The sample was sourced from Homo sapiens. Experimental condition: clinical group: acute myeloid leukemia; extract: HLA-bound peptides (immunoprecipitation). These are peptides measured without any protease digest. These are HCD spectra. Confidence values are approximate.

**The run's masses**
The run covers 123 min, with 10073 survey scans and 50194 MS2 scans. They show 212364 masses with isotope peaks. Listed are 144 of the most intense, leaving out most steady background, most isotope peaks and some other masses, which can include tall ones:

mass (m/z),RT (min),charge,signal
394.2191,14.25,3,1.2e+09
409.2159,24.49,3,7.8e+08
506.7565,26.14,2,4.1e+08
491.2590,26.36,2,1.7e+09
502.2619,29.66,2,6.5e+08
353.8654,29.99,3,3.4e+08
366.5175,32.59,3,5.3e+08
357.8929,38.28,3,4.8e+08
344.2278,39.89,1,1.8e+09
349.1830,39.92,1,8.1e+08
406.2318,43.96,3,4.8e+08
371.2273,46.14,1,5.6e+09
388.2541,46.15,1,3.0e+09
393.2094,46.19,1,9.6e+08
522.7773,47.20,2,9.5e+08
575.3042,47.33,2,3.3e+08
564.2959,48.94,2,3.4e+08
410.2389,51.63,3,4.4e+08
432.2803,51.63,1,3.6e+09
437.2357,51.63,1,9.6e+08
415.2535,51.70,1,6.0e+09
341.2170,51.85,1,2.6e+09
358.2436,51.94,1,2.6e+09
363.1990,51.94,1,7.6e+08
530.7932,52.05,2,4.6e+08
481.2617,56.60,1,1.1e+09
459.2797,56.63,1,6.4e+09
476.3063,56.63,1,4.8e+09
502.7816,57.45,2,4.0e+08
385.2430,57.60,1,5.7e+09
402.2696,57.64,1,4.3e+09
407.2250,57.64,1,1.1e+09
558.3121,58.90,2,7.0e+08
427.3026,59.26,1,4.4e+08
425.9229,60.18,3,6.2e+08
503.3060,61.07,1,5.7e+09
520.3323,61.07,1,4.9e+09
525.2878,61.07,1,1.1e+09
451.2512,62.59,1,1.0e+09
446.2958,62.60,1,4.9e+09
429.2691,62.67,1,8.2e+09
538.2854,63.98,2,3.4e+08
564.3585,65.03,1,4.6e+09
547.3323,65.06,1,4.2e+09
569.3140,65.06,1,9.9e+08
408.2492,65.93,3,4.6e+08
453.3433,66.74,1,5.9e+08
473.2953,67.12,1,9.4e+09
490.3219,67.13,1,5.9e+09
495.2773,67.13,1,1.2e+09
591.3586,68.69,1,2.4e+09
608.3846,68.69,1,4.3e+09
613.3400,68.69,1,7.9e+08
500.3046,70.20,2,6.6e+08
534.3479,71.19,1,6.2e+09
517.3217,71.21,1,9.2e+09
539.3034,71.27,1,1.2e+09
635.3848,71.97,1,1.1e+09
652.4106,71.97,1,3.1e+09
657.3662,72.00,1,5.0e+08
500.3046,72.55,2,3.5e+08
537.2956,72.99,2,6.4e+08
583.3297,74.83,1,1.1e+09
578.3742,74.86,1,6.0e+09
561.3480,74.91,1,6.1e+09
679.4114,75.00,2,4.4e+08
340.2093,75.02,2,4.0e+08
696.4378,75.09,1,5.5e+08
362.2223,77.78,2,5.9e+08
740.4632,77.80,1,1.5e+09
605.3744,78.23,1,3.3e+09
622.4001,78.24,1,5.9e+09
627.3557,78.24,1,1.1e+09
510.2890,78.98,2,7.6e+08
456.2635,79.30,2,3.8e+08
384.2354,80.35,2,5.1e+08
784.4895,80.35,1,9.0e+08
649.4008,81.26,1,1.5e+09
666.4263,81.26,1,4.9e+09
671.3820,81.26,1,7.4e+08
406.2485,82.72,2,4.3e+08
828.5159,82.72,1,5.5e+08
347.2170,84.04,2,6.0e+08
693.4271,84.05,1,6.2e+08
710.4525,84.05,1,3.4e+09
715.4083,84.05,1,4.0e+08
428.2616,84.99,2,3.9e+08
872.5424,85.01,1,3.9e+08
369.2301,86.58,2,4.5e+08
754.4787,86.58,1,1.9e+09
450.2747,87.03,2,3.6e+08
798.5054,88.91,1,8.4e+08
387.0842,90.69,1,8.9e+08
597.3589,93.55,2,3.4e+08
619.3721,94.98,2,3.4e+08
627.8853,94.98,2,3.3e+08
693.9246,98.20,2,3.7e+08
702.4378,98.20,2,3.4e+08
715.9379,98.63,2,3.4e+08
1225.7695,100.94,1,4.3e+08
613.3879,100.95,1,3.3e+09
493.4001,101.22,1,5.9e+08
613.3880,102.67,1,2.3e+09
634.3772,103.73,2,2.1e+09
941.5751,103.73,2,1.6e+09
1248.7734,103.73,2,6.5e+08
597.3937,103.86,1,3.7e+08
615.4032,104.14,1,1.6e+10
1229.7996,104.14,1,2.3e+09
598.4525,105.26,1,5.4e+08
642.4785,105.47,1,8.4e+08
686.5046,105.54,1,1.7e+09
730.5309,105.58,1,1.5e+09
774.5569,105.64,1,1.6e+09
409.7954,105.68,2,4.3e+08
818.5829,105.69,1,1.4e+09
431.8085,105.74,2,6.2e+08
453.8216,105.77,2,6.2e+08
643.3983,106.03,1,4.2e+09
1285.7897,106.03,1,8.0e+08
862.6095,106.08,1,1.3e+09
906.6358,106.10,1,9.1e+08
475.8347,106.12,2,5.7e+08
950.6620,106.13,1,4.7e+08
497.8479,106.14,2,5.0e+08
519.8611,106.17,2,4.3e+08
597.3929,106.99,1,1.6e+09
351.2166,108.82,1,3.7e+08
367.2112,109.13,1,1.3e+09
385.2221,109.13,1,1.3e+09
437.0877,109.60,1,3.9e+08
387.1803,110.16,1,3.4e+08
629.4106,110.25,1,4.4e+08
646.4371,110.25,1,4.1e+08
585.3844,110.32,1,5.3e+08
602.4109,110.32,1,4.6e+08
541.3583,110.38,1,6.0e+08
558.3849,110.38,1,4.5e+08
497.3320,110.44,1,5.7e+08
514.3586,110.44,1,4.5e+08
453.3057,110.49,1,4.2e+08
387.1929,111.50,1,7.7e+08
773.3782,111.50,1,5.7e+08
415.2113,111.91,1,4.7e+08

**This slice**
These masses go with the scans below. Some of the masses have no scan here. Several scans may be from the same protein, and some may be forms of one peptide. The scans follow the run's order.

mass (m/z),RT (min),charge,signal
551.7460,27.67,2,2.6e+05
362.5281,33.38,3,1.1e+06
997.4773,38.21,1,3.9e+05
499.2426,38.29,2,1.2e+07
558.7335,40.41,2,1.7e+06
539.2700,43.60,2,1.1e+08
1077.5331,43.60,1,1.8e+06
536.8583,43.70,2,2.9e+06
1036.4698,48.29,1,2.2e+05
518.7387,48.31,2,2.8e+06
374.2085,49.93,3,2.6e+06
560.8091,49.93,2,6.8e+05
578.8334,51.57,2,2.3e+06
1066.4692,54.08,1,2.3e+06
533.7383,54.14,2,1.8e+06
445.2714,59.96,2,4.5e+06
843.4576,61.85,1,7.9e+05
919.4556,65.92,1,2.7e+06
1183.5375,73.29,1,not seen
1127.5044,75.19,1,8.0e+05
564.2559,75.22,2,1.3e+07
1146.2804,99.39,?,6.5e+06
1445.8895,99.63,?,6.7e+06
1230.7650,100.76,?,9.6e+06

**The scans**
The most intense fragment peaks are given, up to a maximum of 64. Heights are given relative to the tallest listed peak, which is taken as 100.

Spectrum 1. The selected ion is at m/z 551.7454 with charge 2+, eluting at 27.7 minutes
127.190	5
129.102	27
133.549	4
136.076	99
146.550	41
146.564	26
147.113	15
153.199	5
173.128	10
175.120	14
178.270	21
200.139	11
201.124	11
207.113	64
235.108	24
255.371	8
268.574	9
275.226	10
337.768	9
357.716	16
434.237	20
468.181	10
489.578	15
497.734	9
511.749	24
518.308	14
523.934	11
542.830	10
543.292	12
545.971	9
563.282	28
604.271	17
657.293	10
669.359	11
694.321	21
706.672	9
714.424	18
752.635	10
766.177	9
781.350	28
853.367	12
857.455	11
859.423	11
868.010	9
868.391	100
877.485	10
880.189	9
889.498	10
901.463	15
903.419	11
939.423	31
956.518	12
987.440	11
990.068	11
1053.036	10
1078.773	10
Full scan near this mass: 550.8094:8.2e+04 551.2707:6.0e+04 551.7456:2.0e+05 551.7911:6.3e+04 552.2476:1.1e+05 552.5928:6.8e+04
Marked peaks:
- Y immonium, 136.08
- y1+, 175.12
- a2+, 207.11
- b2+, 235.11
- y4+, 434.24
- y5+, 563.28
- y6+, 694.32
- y7+, 781.35
- y8+, 868.39
- y9+, 939.42
Peptide: YASSMEGTTR
Chance of being right: 99%

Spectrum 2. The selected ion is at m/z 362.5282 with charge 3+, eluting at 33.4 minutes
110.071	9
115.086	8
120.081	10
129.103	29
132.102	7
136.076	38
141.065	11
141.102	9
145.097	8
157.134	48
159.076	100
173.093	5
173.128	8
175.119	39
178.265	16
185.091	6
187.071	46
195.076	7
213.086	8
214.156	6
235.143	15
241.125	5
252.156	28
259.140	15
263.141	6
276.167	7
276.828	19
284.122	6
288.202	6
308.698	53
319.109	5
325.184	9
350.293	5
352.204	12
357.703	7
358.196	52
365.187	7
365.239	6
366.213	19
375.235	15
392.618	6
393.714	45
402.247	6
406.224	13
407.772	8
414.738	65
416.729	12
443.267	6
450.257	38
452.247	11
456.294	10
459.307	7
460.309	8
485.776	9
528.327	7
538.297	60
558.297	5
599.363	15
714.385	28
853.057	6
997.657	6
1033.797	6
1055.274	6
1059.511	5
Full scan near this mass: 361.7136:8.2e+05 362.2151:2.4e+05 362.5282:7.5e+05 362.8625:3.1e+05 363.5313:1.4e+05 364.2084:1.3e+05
Marked peaks:
- y1+, 132.10
- a2+, 159.08
- b2+, 187.07
- y7+++, 276.83
- int. APD, 284.12
- y2+, 288.20
- y5++, 308.70
- y6-NH3++, 357.70
- y6++, 366.21
- y7-NH3++, 406.22
- y7++, 414.74
- y8++, 450.26
- y9++, 485.78
- y4-NH3+, 528.33
- y5-NH3+, 599.36
- y6-NH3+, 714.39
Peptide: DAAPDATRRL
Chance of being right: 99%

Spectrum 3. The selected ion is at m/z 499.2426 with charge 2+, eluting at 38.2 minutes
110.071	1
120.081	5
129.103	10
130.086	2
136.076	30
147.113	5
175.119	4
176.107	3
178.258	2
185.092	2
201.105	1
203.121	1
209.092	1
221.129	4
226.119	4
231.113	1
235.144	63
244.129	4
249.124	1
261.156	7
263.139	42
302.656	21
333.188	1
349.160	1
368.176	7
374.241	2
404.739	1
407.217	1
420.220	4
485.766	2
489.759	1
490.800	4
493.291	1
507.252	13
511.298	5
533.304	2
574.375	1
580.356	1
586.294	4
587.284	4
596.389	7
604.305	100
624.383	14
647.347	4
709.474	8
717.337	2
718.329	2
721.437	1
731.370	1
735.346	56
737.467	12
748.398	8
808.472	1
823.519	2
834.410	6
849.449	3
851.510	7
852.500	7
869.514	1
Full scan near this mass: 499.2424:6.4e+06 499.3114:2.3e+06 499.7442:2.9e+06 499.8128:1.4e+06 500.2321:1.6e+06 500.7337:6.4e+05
Marked peaks:
- Y immonium, 136.08
- y1+, 175.12
- int. PS, 185.09
- a2+, 235.14
- b2+, 263.14
- y6++, 302.66
- y3+, 333.19
- y7++, 368.18
- y4+, 420.22
- y5+, 507.25
- y6-H2O+, 586.29
- y6-NH3+, 587.28
- y6+, 604.31
- y7-H2O+, 717.34
- y7+, 735.35
- y8+, 834.41
Peptide: YVMPSSSAR
Chance of being right: 99%

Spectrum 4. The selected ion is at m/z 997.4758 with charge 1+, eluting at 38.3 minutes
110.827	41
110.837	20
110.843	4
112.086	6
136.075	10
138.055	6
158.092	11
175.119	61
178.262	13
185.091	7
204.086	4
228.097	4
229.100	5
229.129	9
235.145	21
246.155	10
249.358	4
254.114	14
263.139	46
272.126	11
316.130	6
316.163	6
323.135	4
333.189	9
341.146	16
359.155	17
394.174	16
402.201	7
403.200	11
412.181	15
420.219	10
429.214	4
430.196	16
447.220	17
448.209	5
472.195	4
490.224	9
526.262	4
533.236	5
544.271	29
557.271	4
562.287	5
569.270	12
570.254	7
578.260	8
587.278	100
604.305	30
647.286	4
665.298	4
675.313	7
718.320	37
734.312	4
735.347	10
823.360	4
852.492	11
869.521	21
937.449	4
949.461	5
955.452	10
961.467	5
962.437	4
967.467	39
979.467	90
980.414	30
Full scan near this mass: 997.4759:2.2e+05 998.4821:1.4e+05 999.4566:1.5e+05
The same neutral mass as scan 3, at another charge and at about the same time. Shared peaks include scan 3's b2+, y1+, y3+, y4+, y6+ and y7+.
Marked peaks:
- R-NH3 immonium, 112.09
- Y immonium, 136.08
- y1+, 175.12
- int. PS, 185.09
- int. MP, 229.10
- a2+, 235.15
- y2+, 246.16
- int. PSS-H2O, 254.11
- b2+, 263.14
- int. PSS, 272.13
- int. MPS, 316.13
- y3+, 333.19
- int. PSSS, 359.16
- b3+, 394.17
- y4-NH3+, 403.20
- y4+, 420.22
- int. PSSSA, 430.20
- y5-NH3+, 490.22
- b5+, 578.26
- y6-NH3+, 587.28
- y6+, 604.31
- b6-H2O+, 647.29
- b6+, 665.30
- y7-NH3+, 718.32
- b7-H2O+, 734.31
- y7+, 735.35
- b8+, 823.36
- parent-H2O+, 979.47
Peptide: YVMPSSSAR
Chance of being right: 99%

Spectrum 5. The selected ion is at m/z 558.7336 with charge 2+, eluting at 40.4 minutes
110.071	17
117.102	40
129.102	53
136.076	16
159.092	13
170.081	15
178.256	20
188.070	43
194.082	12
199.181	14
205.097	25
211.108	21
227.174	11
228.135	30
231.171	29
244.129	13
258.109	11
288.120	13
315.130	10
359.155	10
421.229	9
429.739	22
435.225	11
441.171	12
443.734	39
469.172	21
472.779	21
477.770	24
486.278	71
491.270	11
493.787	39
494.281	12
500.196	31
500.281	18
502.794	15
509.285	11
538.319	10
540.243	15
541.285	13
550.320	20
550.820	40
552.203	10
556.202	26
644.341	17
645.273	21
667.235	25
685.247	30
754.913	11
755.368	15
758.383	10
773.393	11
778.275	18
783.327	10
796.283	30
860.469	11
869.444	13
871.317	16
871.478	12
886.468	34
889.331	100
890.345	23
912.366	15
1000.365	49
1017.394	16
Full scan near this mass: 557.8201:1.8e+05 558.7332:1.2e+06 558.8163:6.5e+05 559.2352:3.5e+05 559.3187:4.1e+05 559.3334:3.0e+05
Marked peaks:
- H immonium, 110.07
- W immonium, 159.09
- y1+, 205.10
- b2-NH3+, 211.11
- b2+, 228.14
- int. ESHS, 441.17
- y8-H2O++, 500.20
- b7+, 783.33
- y7-H2O+, 871.32
- y7+, 889.33
- b8+, 912.37
- y8-NH3+, 1000.37
- y8+, 1017.39
Peptide: VQDESHSEW
Chance of being right: 99%

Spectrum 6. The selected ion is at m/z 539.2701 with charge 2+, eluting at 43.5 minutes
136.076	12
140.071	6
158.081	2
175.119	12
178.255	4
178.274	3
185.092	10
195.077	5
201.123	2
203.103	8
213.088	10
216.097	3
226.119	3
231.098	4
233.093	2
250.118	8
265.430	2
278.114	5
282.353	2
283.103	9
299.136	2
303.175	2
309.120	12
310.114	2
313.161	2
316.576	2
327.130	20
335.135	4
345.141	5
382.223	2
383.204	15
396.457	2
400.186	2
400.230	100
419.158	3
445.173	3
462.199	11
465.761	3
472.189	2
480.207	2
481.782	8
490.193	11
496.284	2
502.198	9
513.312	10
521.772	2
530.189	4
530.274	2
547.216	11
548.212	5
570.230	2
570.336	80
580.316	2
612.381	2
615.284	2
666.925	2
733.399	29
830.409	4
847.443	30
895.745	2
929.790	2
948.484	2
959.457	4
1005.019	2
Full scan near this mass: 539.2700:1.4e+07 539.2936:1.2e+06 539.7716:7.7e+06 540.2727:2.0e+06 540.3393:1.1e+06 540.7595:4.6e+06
Marked peaks:
- Y immonium, 136.08
- y1+, 175.12
- a2+, 203.10
- b2-H2O+, 213.09
- int. TN, 216.10
- int. PQ, 226.12
- b2+, 231.10
- int. NY-CO, 250.12
- int. NY, 278.11
- y2+, 303.18
- b3-H2O+, 327.13
- int. NYG, 335.14
- b3+, 345.14
- y3-H2O+, 382.22
- y3-NH3+, 383.20
- y3+, 400.23
- b4-H2O+, 490.19
- y4-NH3+, 496.28
- y4+, 513.31
- b5-H2O+, 547.22
- y5+, 570.34
- y6+, 733.40
- y7-NH3+, 830.41
- y7+, 847.44
- y8+, 948.48
Peptide: ETNYGIPQR
Chance of being right: 99%

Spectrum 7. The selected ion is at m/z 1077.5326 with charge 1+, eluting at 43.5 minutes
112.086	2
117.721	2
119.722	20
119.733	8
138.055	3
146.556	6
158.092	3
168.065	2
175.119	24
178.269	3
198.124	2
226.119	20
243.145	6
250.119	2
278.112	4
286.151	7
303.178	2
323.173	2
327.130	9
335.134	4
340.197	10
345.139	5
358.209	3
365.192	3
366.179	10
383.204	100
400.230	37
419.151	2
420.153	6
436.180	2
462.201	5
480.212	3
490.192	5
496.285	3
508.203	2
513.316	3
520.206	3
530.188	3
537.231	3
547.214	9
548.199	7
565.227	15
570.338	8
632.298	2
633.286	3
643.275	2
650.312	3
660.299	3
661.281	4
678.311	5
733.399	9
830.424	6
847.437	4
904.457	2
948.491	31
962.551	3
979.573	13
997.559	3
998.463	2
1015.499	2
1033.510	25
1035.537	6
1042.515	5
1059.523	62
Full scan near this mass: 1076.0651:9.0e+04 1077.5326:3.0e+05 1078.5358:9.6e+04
Same neutral mass as scan 6, in a different charge state and at about the same time. The peaks in common include that scan's y1+, y2+, y3+, y4+, y5+, y6+, y7+ and y8+.
Marked peaks:
- R-NH3 immonium, 112.09
- y1+, 175.12
- int. PQ-CO, 198.12
- int. PQ, 226.12
- int. NY-CO, 250.12
- int. NY, 278.11
- y2+, 303.18
- int. NYG, 335.13
- b3+, 345.14
- y3+, 400.23
- int. TNYG, 436.18
- a4+, 480.21
- b4-H2O+, 490.19
- y4-NH3+, 496.29
- b4+, 508.20
- y4+, 513.32
- a5+, 537.23
- b5-H2O+, 547.21
- b5-NH3+, 548.20
- b5+, 565.23
- y5+, 570.34
- a6+, 650.31
- b6-H2O+, 660.30
- b6-NH3+, 661.28
- b6+, 678.31
- y6+, 733.40
- y7-NH3+, 830.42
- y7+, 847.44
- y8+, 948.49
- parent-H2O+, 1059.52
Peptide: ETNYGIPQR
Chance of being right: 99%

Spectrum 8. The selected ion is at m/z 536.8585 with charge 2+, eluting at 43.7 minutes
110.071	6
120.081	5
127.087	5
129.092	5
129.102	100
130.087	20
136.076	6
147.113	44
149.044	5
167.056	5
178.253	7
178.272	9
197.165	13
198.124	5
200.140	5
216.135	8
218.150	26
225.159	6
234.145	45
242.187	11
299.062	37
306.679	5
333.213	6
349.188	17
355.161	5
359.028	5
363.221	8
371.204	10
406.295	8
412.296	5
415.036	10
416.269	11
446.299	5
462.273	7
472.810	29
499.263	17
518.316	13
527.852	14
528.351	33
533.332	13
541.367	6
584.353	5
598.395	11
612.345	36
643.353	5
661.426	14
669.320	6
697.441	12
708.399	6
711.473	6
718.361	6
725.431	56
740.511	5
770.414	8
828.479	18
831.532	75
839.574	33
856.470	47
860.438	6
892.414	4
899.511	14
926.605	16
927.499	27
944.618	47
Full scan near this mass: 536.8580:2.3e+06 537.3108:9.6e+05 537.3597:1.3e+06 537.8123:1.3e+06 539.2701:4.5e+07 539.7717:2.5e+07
Marked peaks:
- y1-H2O+, 129.10
- y1-NH3+, 130.09
- y1+, 147.11
- y2-H2O+, 216.14
- b2-NH3+, 225.16
- y2+, 234.15
- b2+, 242.19
- y3+, 333.21
- b4+, 412.30
- y8++, 416.27
- y4+, 446.30
- y9++, 472.81
- parent-H2O++, 527.85
- parent-NH3++, 528.35
- y5+, 533.33
- y6+, 661.43
- b7+, 740.51
- y8+, 831.53
- b8+, 839.57
- b9+, 926.61
- y9+, 944.62
Peptide: KLGLKSLVSK
Chance of being right: 80%
Other possibilities: KLGIKSLVSK 15%
The sequence fits with Ile and with Leu.
Probably mixed in: RVDQIIMAK (2+, m/z 537.31): y2+ 218.15, b3+ 371.20, y4+ 462.27, b4+ 499.26, b5+ 612.35, b6+ 725.43, b7+ 856.47

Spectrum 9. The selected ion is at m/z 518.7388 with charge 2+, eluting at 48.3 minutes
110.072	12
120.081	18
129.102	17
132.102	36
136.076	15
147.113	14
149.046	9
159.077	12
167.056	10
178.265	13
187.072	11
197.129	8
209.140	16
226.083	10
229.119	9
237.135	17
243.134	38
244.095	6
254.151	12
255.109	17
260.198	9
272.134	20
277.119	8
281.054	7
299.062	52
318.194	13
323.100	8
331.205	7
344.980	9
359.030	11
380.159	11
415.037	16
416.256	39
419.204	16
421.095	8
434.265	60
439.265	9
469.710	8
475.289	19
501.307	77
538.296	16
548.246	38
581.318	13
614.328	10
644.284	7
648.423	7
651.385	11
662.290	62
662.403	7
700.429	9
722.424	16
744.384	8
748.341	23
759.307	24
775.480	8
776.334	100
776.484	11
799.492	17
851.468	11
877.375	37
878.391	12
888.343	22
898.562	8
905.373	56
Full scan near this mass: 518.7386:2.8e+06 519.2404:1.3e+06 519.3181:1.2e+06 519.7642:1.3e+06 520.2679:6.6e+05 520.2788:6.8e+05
Marked peaks:
- F immonium, 120.08
- y1+, 132.10
- y2-H2O+, 243.13
- b2-NH3+, 255.11
- b2+, 272.13
- b6-NH3++, 380.16
- b3+, 419.20
- b4+, 548.25
- b5-H2O+, 644.28
- b5+, 662.29
- a6+, 748.34
- b6-NH3+, 759.31
- b6+, 776.33
- a7+, 877.38
- b7-NH3+, 888.34
- b7+, 905.37
Peptide: DRFENNEL
Chance of being right: 95%

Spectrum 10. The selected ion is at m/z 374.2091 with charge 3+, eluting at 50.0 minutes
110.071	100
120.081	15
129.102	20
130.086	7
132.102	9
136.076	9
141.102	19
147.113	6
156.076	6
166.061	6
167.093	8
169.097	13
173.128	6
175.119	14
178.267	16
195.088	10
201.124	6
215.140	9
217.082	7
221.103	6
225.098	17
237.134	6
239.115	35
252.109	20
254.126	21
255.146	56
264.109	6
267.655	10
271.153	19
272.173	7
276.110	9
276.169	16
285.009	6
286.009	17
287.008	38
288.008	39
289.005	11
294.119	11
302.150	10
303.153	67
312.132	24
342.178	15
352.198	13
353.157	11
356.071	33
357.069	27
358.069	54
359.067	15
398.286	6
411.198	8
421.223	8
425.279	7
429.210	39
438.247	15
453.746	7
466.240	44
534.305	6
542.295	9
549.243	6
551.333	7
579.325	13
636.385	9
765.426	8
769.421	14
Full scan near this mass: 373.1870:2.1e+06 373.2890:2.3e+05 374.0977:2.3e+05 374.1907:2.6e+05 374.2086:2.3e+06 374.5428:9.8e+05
Marked peaks:
- H immonium, 110.07
- b2+, 215.14
- y2-H2O+, 237.13
- y2+, 255.15
- int. SSH-H2O, 294.12
- int. SSH, 312.13
- y3+, 342.18
- b3+, 352.20
- int. THN, 353.16
- y4-H2O+, 411.20
- y4+, 429.21
- a4+, 438.25
- y8++, 453.75
- b4+, 466.24
- y5+, 542.30
- a5+, 551.33
- b5+, 579.33
- y7+, 769.42
Peptide: LTHNLLSSHV
Chance of being right: 99%

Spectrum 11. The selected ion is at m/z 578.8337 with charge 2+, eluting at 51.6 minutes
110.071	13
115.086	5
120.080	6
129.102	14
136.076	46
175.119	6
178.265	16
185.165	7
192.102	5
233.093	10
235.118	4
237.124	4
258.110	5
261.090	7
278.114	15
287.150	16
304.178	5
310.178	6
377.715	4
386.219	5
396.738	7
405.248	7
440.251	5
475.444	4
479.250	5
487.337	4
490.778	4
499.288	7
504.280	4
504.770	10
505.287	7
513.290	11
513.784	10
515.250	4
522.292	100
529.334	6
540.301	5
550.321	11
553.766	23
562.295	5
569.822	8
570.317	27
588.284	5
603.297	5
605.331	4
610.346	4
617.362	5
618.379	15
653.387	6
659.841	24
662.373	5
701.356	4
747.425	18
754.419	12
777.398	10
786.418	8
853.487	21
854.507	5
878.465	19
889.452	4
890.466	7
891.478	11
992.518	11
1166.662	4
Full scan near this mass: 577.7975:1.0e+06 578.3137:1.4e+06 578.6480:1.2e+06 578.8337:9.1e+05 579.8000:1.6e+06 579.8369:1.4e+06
Marked peaks:
- H immonium, 110.07
- F immonium, 120.08
- b2-NH3+, 287.15
- b2+, 304.18
- y6++, 377.72
- b3-NH3+, 386.22
- b6-NH3++, 396.74
- b6++, 405.25
- b7-NH3++, 440.25
- y4+, 504.28
- b8-NH3++, 504.77
- b8++, 513.29
- b4-H2O+, 522.29
- b4+, 540.30
- parent-H2O++, 569.82
- parent-NH3++, 570.32
- y5+, 617.36
- b5+, 653.39
- y6+, 754.42
- y7+, 853.49
Peptide: FRVHIRSEL
Chance of being right: 99%

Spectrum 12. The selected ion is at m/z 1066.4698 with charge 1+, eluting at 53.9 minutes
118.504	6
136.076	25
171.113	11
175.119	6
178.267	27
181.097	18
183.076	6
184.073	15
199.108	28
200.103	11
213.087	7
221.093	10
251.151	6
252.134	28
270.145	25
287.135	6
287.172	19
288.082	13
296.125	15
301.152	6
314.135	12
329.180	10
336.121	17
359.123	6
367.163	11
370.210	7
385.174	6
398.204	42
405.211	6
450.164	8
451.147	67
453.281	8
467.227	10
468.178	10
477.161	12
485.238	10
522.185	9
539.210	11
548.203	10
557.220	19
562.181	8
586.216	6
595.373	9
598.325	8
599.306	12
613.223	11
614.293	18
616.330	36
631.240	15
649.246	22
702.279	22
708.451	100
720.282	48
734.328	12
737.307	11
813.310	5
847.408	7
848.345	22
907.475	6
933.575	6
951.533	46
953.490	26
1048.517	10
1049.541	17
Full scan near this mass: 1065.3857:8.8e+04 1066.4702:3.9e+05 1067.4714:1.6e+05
Marked peaks:
- Y immonium, 136.08
- b2+, 221.09
- int. PTA-H2O, 252.13
- int. PTA, 270.15
- int. AQS, 287.14
- int. GDD, 288.08
- int. DPT-H2O, 296.13
- int. TAQ, 301.15
- int. DPT, 314.14
- y3-H2O+, 329.18
- b3+, 336.12
- int. DPTA, 385.17
- int. PTAQ, 398.20
- b4+, 451.15
- int. PTAQS, 485.24
- b5+, 548.20
- y6-H2O+, 598.33
- y6-NH3+, 599.31
- y6+, 616.33
- b6-H2O+, 631.24
- b6+, 649.25
- b7-H2O+, 702.28
- b7+, 720.28
- b8+, 848.35
Peptide: YGDDPTAQSL
Chance of being right: 99%

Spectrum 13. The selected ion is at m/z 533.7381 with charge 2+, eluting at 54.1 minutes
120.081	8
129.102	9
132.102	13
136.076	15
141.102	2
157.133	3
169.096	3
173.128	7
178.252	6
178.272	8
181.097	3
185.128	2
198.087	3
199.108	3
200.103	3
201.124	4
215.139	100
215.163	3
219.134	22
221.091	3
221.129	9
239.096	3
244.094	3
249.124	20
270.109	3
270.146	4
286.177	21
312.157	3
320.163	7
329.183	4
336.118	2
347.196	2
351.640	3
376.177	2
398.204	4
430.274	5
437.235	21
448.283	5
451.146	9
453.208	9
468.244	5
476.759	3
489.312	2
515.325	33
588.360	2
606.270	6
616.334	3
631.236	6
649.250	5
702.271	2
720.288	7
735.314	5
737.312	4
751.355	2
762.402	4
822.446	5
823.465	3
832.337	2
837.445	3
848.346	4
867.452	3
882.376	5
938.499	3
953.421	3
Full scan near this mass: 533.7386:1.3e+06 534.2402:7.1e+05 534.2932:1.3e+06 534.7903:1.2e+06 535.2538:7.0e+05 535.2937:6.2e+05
Same neutral mass as scan 12, at another charge and at about the same time. Recurring here: scan 12's b2+, b3+, b4+, b6+, b7+, b8+ and y6+.
Marked peaks:
- y1+, 132.10
- Y immonium, 136.08
- y2-H2O+, 201.12
- y2+, 219.13
- b2+, 221.09
- int. PTA, 270.15
- y3-H2O+, 329.18
- b3+, 336.12
- y3+, 347.20
- int. PTAQ, 398.20
- b4+, 451.15
- y6+, 616.33
- b6-H2O+, 631.24
- b6+, 649.25
- b7-H2O+, 702.27
- b7+, 720.29
- b8+, 848.35
Peptide: YGDDPTAQSL
Chance of being right: 99%

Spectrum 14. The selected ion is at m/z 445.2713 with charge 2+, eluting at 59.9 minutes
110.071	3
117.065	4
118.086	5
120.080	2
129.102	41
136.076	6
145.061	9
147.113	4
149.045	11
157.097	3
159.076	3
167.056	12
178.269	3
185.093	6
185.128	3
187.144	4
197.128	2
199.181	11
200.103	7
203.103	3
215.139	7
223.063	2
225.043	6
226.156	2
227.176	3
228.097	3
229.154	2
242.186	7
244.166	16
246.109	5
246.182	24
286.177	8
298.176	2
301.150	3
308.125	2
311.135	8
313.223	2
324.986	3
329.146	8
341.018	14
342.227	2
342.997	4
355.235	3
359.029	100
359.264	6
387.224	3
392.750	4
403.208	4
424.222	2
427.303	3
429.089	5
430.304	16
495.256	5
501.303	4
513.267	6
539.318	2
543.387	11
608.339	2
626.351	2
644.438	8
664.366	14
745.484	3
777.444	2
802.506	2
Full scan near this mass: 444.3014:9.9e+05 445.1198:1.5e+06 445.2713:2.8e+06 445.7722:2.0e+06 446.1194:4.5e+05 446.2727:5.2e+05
Marked peaks:
- a2+, 117.07
- y1+, 118.09
- b2+, 145.06
- b3-H2O+, 228.10
- y2-NH3+, 229.15
- b3+, 246.11
- y2+, 246.18
- int. TIA, 286.18
- int. ALK, 313.22
- b4-H2O+, 329.15
- y3+, 359.26
- int. TTIA, 387.22
- y8-H2O++, 392.75
- y4+, 430.30
- b6-H2O+, 513.27
- y5+, 543.39
- b7-H2O+, 626.35
- y6+, 644.44
- y7+, 745.48
- y8+, 802.51
Peptide: SGTTIALKV
Chance of being right: 99%

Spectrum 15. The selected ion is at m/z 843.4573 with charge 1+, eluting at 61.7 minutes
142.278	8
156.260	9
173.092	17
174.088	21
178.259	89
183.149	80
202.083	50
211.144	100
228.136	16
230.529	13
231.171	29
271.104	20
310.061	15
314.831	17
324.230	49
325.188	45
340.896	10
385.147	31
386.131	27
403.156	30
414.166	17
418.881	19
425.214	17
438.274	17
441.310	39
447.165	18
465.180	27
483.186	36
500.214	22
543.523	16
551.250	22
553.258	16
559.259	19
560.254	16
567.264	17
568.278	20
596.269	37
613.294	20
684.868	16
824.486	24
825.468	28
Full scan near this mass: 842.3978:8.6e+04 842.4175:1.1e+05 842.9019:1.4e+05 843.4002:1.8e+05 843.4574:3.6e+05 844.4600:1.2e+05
Marked peaks:
- a2+, 174.09
- b2+, 202.08
- y2+, 231.17
- int. PII, 324.23
- int. NPI, 325.19
- b4-H2O+, 385.15
- b4-NH3+, 386.13
- b4+, 403.16
- int. NPII, 438.27
- y4+, 441.31
- b5-NH3+, 483.19
- b5+, 500.21
- b6-NH3+, 596.27
- b6+, 613.29
Peptide: NSSNPIIV
Chance of being right: 98%

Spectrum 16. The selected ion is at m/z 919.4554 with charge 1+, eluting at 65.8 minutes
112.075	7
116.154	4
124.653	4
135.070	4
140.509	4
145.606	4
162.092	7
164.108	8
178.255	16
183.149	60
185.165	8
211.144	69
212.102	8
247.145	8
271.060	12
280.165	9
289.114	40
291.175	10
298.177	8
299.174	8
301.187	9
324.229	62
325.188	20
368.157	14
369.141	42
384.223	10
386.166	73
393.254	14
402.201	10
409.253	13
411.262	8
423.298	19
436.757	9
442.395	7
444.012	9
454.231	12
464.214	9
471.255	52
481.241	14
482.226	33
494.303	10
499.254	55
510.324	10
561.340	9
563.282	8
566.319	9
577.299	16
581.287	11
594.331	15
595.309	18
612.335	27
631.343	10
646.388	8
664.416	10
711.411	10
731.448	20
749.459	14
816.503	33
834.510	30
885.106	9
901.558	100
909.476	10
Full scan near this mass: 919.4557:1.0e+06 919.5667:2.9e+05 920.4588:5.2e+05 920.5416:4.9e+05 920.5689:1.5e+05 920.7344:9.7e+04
Marked peaks:
- b3+, 289.11
- int. PII, 324.23
- int. NPI, 325.19
- b4-H2O+, 368.16
- b4-NH3+, 369.14
- b4+, 386.17
- int. PIIV, 423.30
- a5+, 471.26
- b5-H2O+, 481.24
- b5-NH3+, 482.23
- b5+, 499.25
- int. PIIVS, 510.32
- b6-H2O+, 594.33
- b6-NH3+, 595.31
- b6+, 612.34
- y6+, 631.34
- b7+, 711.41
Peptide: SSNPIIVSC
Chance of being right: 95%

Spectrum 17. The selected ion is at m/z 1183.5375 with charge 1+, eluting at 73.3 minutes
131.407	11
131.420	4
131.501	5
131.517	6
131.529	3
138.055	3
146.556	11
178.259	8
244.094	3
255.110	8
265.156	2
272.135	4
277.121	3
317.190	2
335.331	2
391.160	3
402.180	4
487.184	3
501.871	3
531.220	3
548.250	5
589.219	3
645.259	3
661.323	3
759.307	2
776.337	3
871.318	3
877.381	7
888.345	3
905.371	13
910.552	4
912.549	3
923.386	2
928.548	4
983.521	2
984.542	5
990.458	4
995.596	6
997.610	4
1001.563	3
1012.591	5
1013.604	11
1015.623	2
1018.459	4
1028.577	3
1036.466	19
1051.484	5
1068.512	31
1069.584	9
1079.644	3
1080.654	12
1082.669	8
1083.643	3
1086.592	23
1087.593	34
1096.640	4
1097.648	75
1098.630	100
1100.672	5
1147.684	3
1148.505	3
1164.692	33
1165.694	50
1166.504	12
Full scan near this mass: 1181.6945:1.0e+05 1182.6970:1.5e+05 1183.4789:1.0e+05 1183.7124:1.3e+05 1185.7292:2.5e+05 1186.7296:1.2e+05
Against scan 9, the neutral mass is about 147.07 Da heavier. The peaks in common include scan 9's b2+, b4+, b6+ and b7+.
Marked peaks:
- b2+, 272.14
- b4-NH3+, 531.22
- b4+, 548.25
- b5-NH3+, 645.26
- b6-NH3+, 759.31
- b6+, 776.34
- a7+, 877.38
- b7-NH3+, 888.35
- b7+, 905.37
- a8+, 990.46
- b8+, 1018.46
- y8-NH3+, 1051.48
- y8+, 1068.51
- parent-NH3+, 1166.50
Peptide: DRFENNELF
Chance of being right: 90%

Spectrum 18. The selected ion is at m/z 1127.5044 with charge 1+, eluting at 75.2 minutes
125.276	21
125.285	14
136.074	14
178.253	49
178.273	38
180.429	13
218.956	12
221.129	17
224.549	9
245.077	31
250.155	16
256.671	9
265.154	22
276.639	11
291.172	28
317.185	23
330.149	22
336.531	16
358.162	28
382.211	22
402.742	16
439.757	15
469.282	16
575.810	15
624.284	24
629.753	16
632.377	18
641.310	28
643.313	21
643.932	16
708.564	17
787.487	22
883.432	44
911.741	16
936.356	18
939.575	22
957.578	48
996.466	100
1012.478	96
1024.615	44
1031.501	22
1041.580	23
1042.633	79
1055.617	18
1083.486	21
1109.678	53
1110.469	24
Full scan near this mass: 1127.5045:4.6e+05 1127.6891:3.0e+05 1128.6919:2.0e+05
Marked peaks:
- b2+, 245.08
- b3+, 358.16
- y5-NH3+, 624.28
- y5+, 641.31
- b5+, 643.31
- y7+, 883.43
- y8+, 1012.48
- parent-NH3+, 1110.47
Peptide: DELERFTSM
Chance of being right: 99%

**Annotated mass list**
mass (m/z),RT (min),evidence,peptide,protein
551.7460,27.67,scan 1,YASSMEGTTR,DDB2
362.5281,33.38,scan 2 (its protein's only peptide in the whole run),DAAPDATRRL,TANGO6 (rests on one peptide)
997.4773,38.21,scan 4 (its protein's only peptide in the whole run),YVMPSSSAR,TDG (rests on one peptide)
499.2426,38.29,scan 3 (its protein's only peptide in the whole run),YVMPSSSAR,TDG (rests on one peptide)
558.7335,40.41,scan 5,VQDESHSEW,RACK1
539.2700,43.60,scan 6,ETNYGIPQR,RACK1
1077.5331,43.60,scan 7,ETNYGIPQR,RACK1
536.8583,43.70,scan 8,KLGLKSLVSK (I or L uncertain),H1-2 (or a close relative)
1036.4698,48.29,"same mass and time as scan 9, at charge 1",DRFENNEL,DIAPH1
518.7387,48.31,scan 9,DRFENNEL,DIAPH1
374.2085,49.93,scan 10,LTHNLLSSHV,TRMT112
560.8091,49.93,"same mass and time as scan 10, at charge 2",LTHNLLSSHV,TRMT112
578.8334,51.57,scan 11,FRVHIRSEL,DIAPH1
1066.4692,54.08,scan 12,YGDDPTAQSL,DIAPH1
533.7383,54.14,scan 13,YGDDPTAQSL,DIAPH1
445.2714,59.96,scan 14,SGTTIALKV,DIAPH1
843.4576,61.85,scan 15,NSSNPIIV,RACK1
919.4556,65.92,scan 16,SSNPIIVSC,RACK1
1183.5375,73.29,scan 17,DRFENNELF,DIAPH1
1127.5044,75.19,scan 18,DELERFTSM,DIAPH1
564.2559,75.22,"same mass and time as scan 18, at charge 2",DELERFTSM,DIAPH1
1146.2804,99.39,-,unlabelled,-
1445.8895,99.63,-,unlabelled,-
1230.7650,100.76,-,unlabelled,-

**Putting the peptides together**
- Scans 5, 6, 7, 15 and 16: 4 peptides of Small ribosomal subunit protein RACK1 (RACK1, P63244). These scans cover residues 49-57, 142-150 and 159-168 of its 317 residues.
- Scans 9, 11, 12, 13, 14, 17 and 18: 6 peptides of Protein diaphanous homolog 1 (DIAPH1, O60610). These scans cover residues 47-55, 75-84, 304-312, 330-338 and 804-812 of its 1272 residues.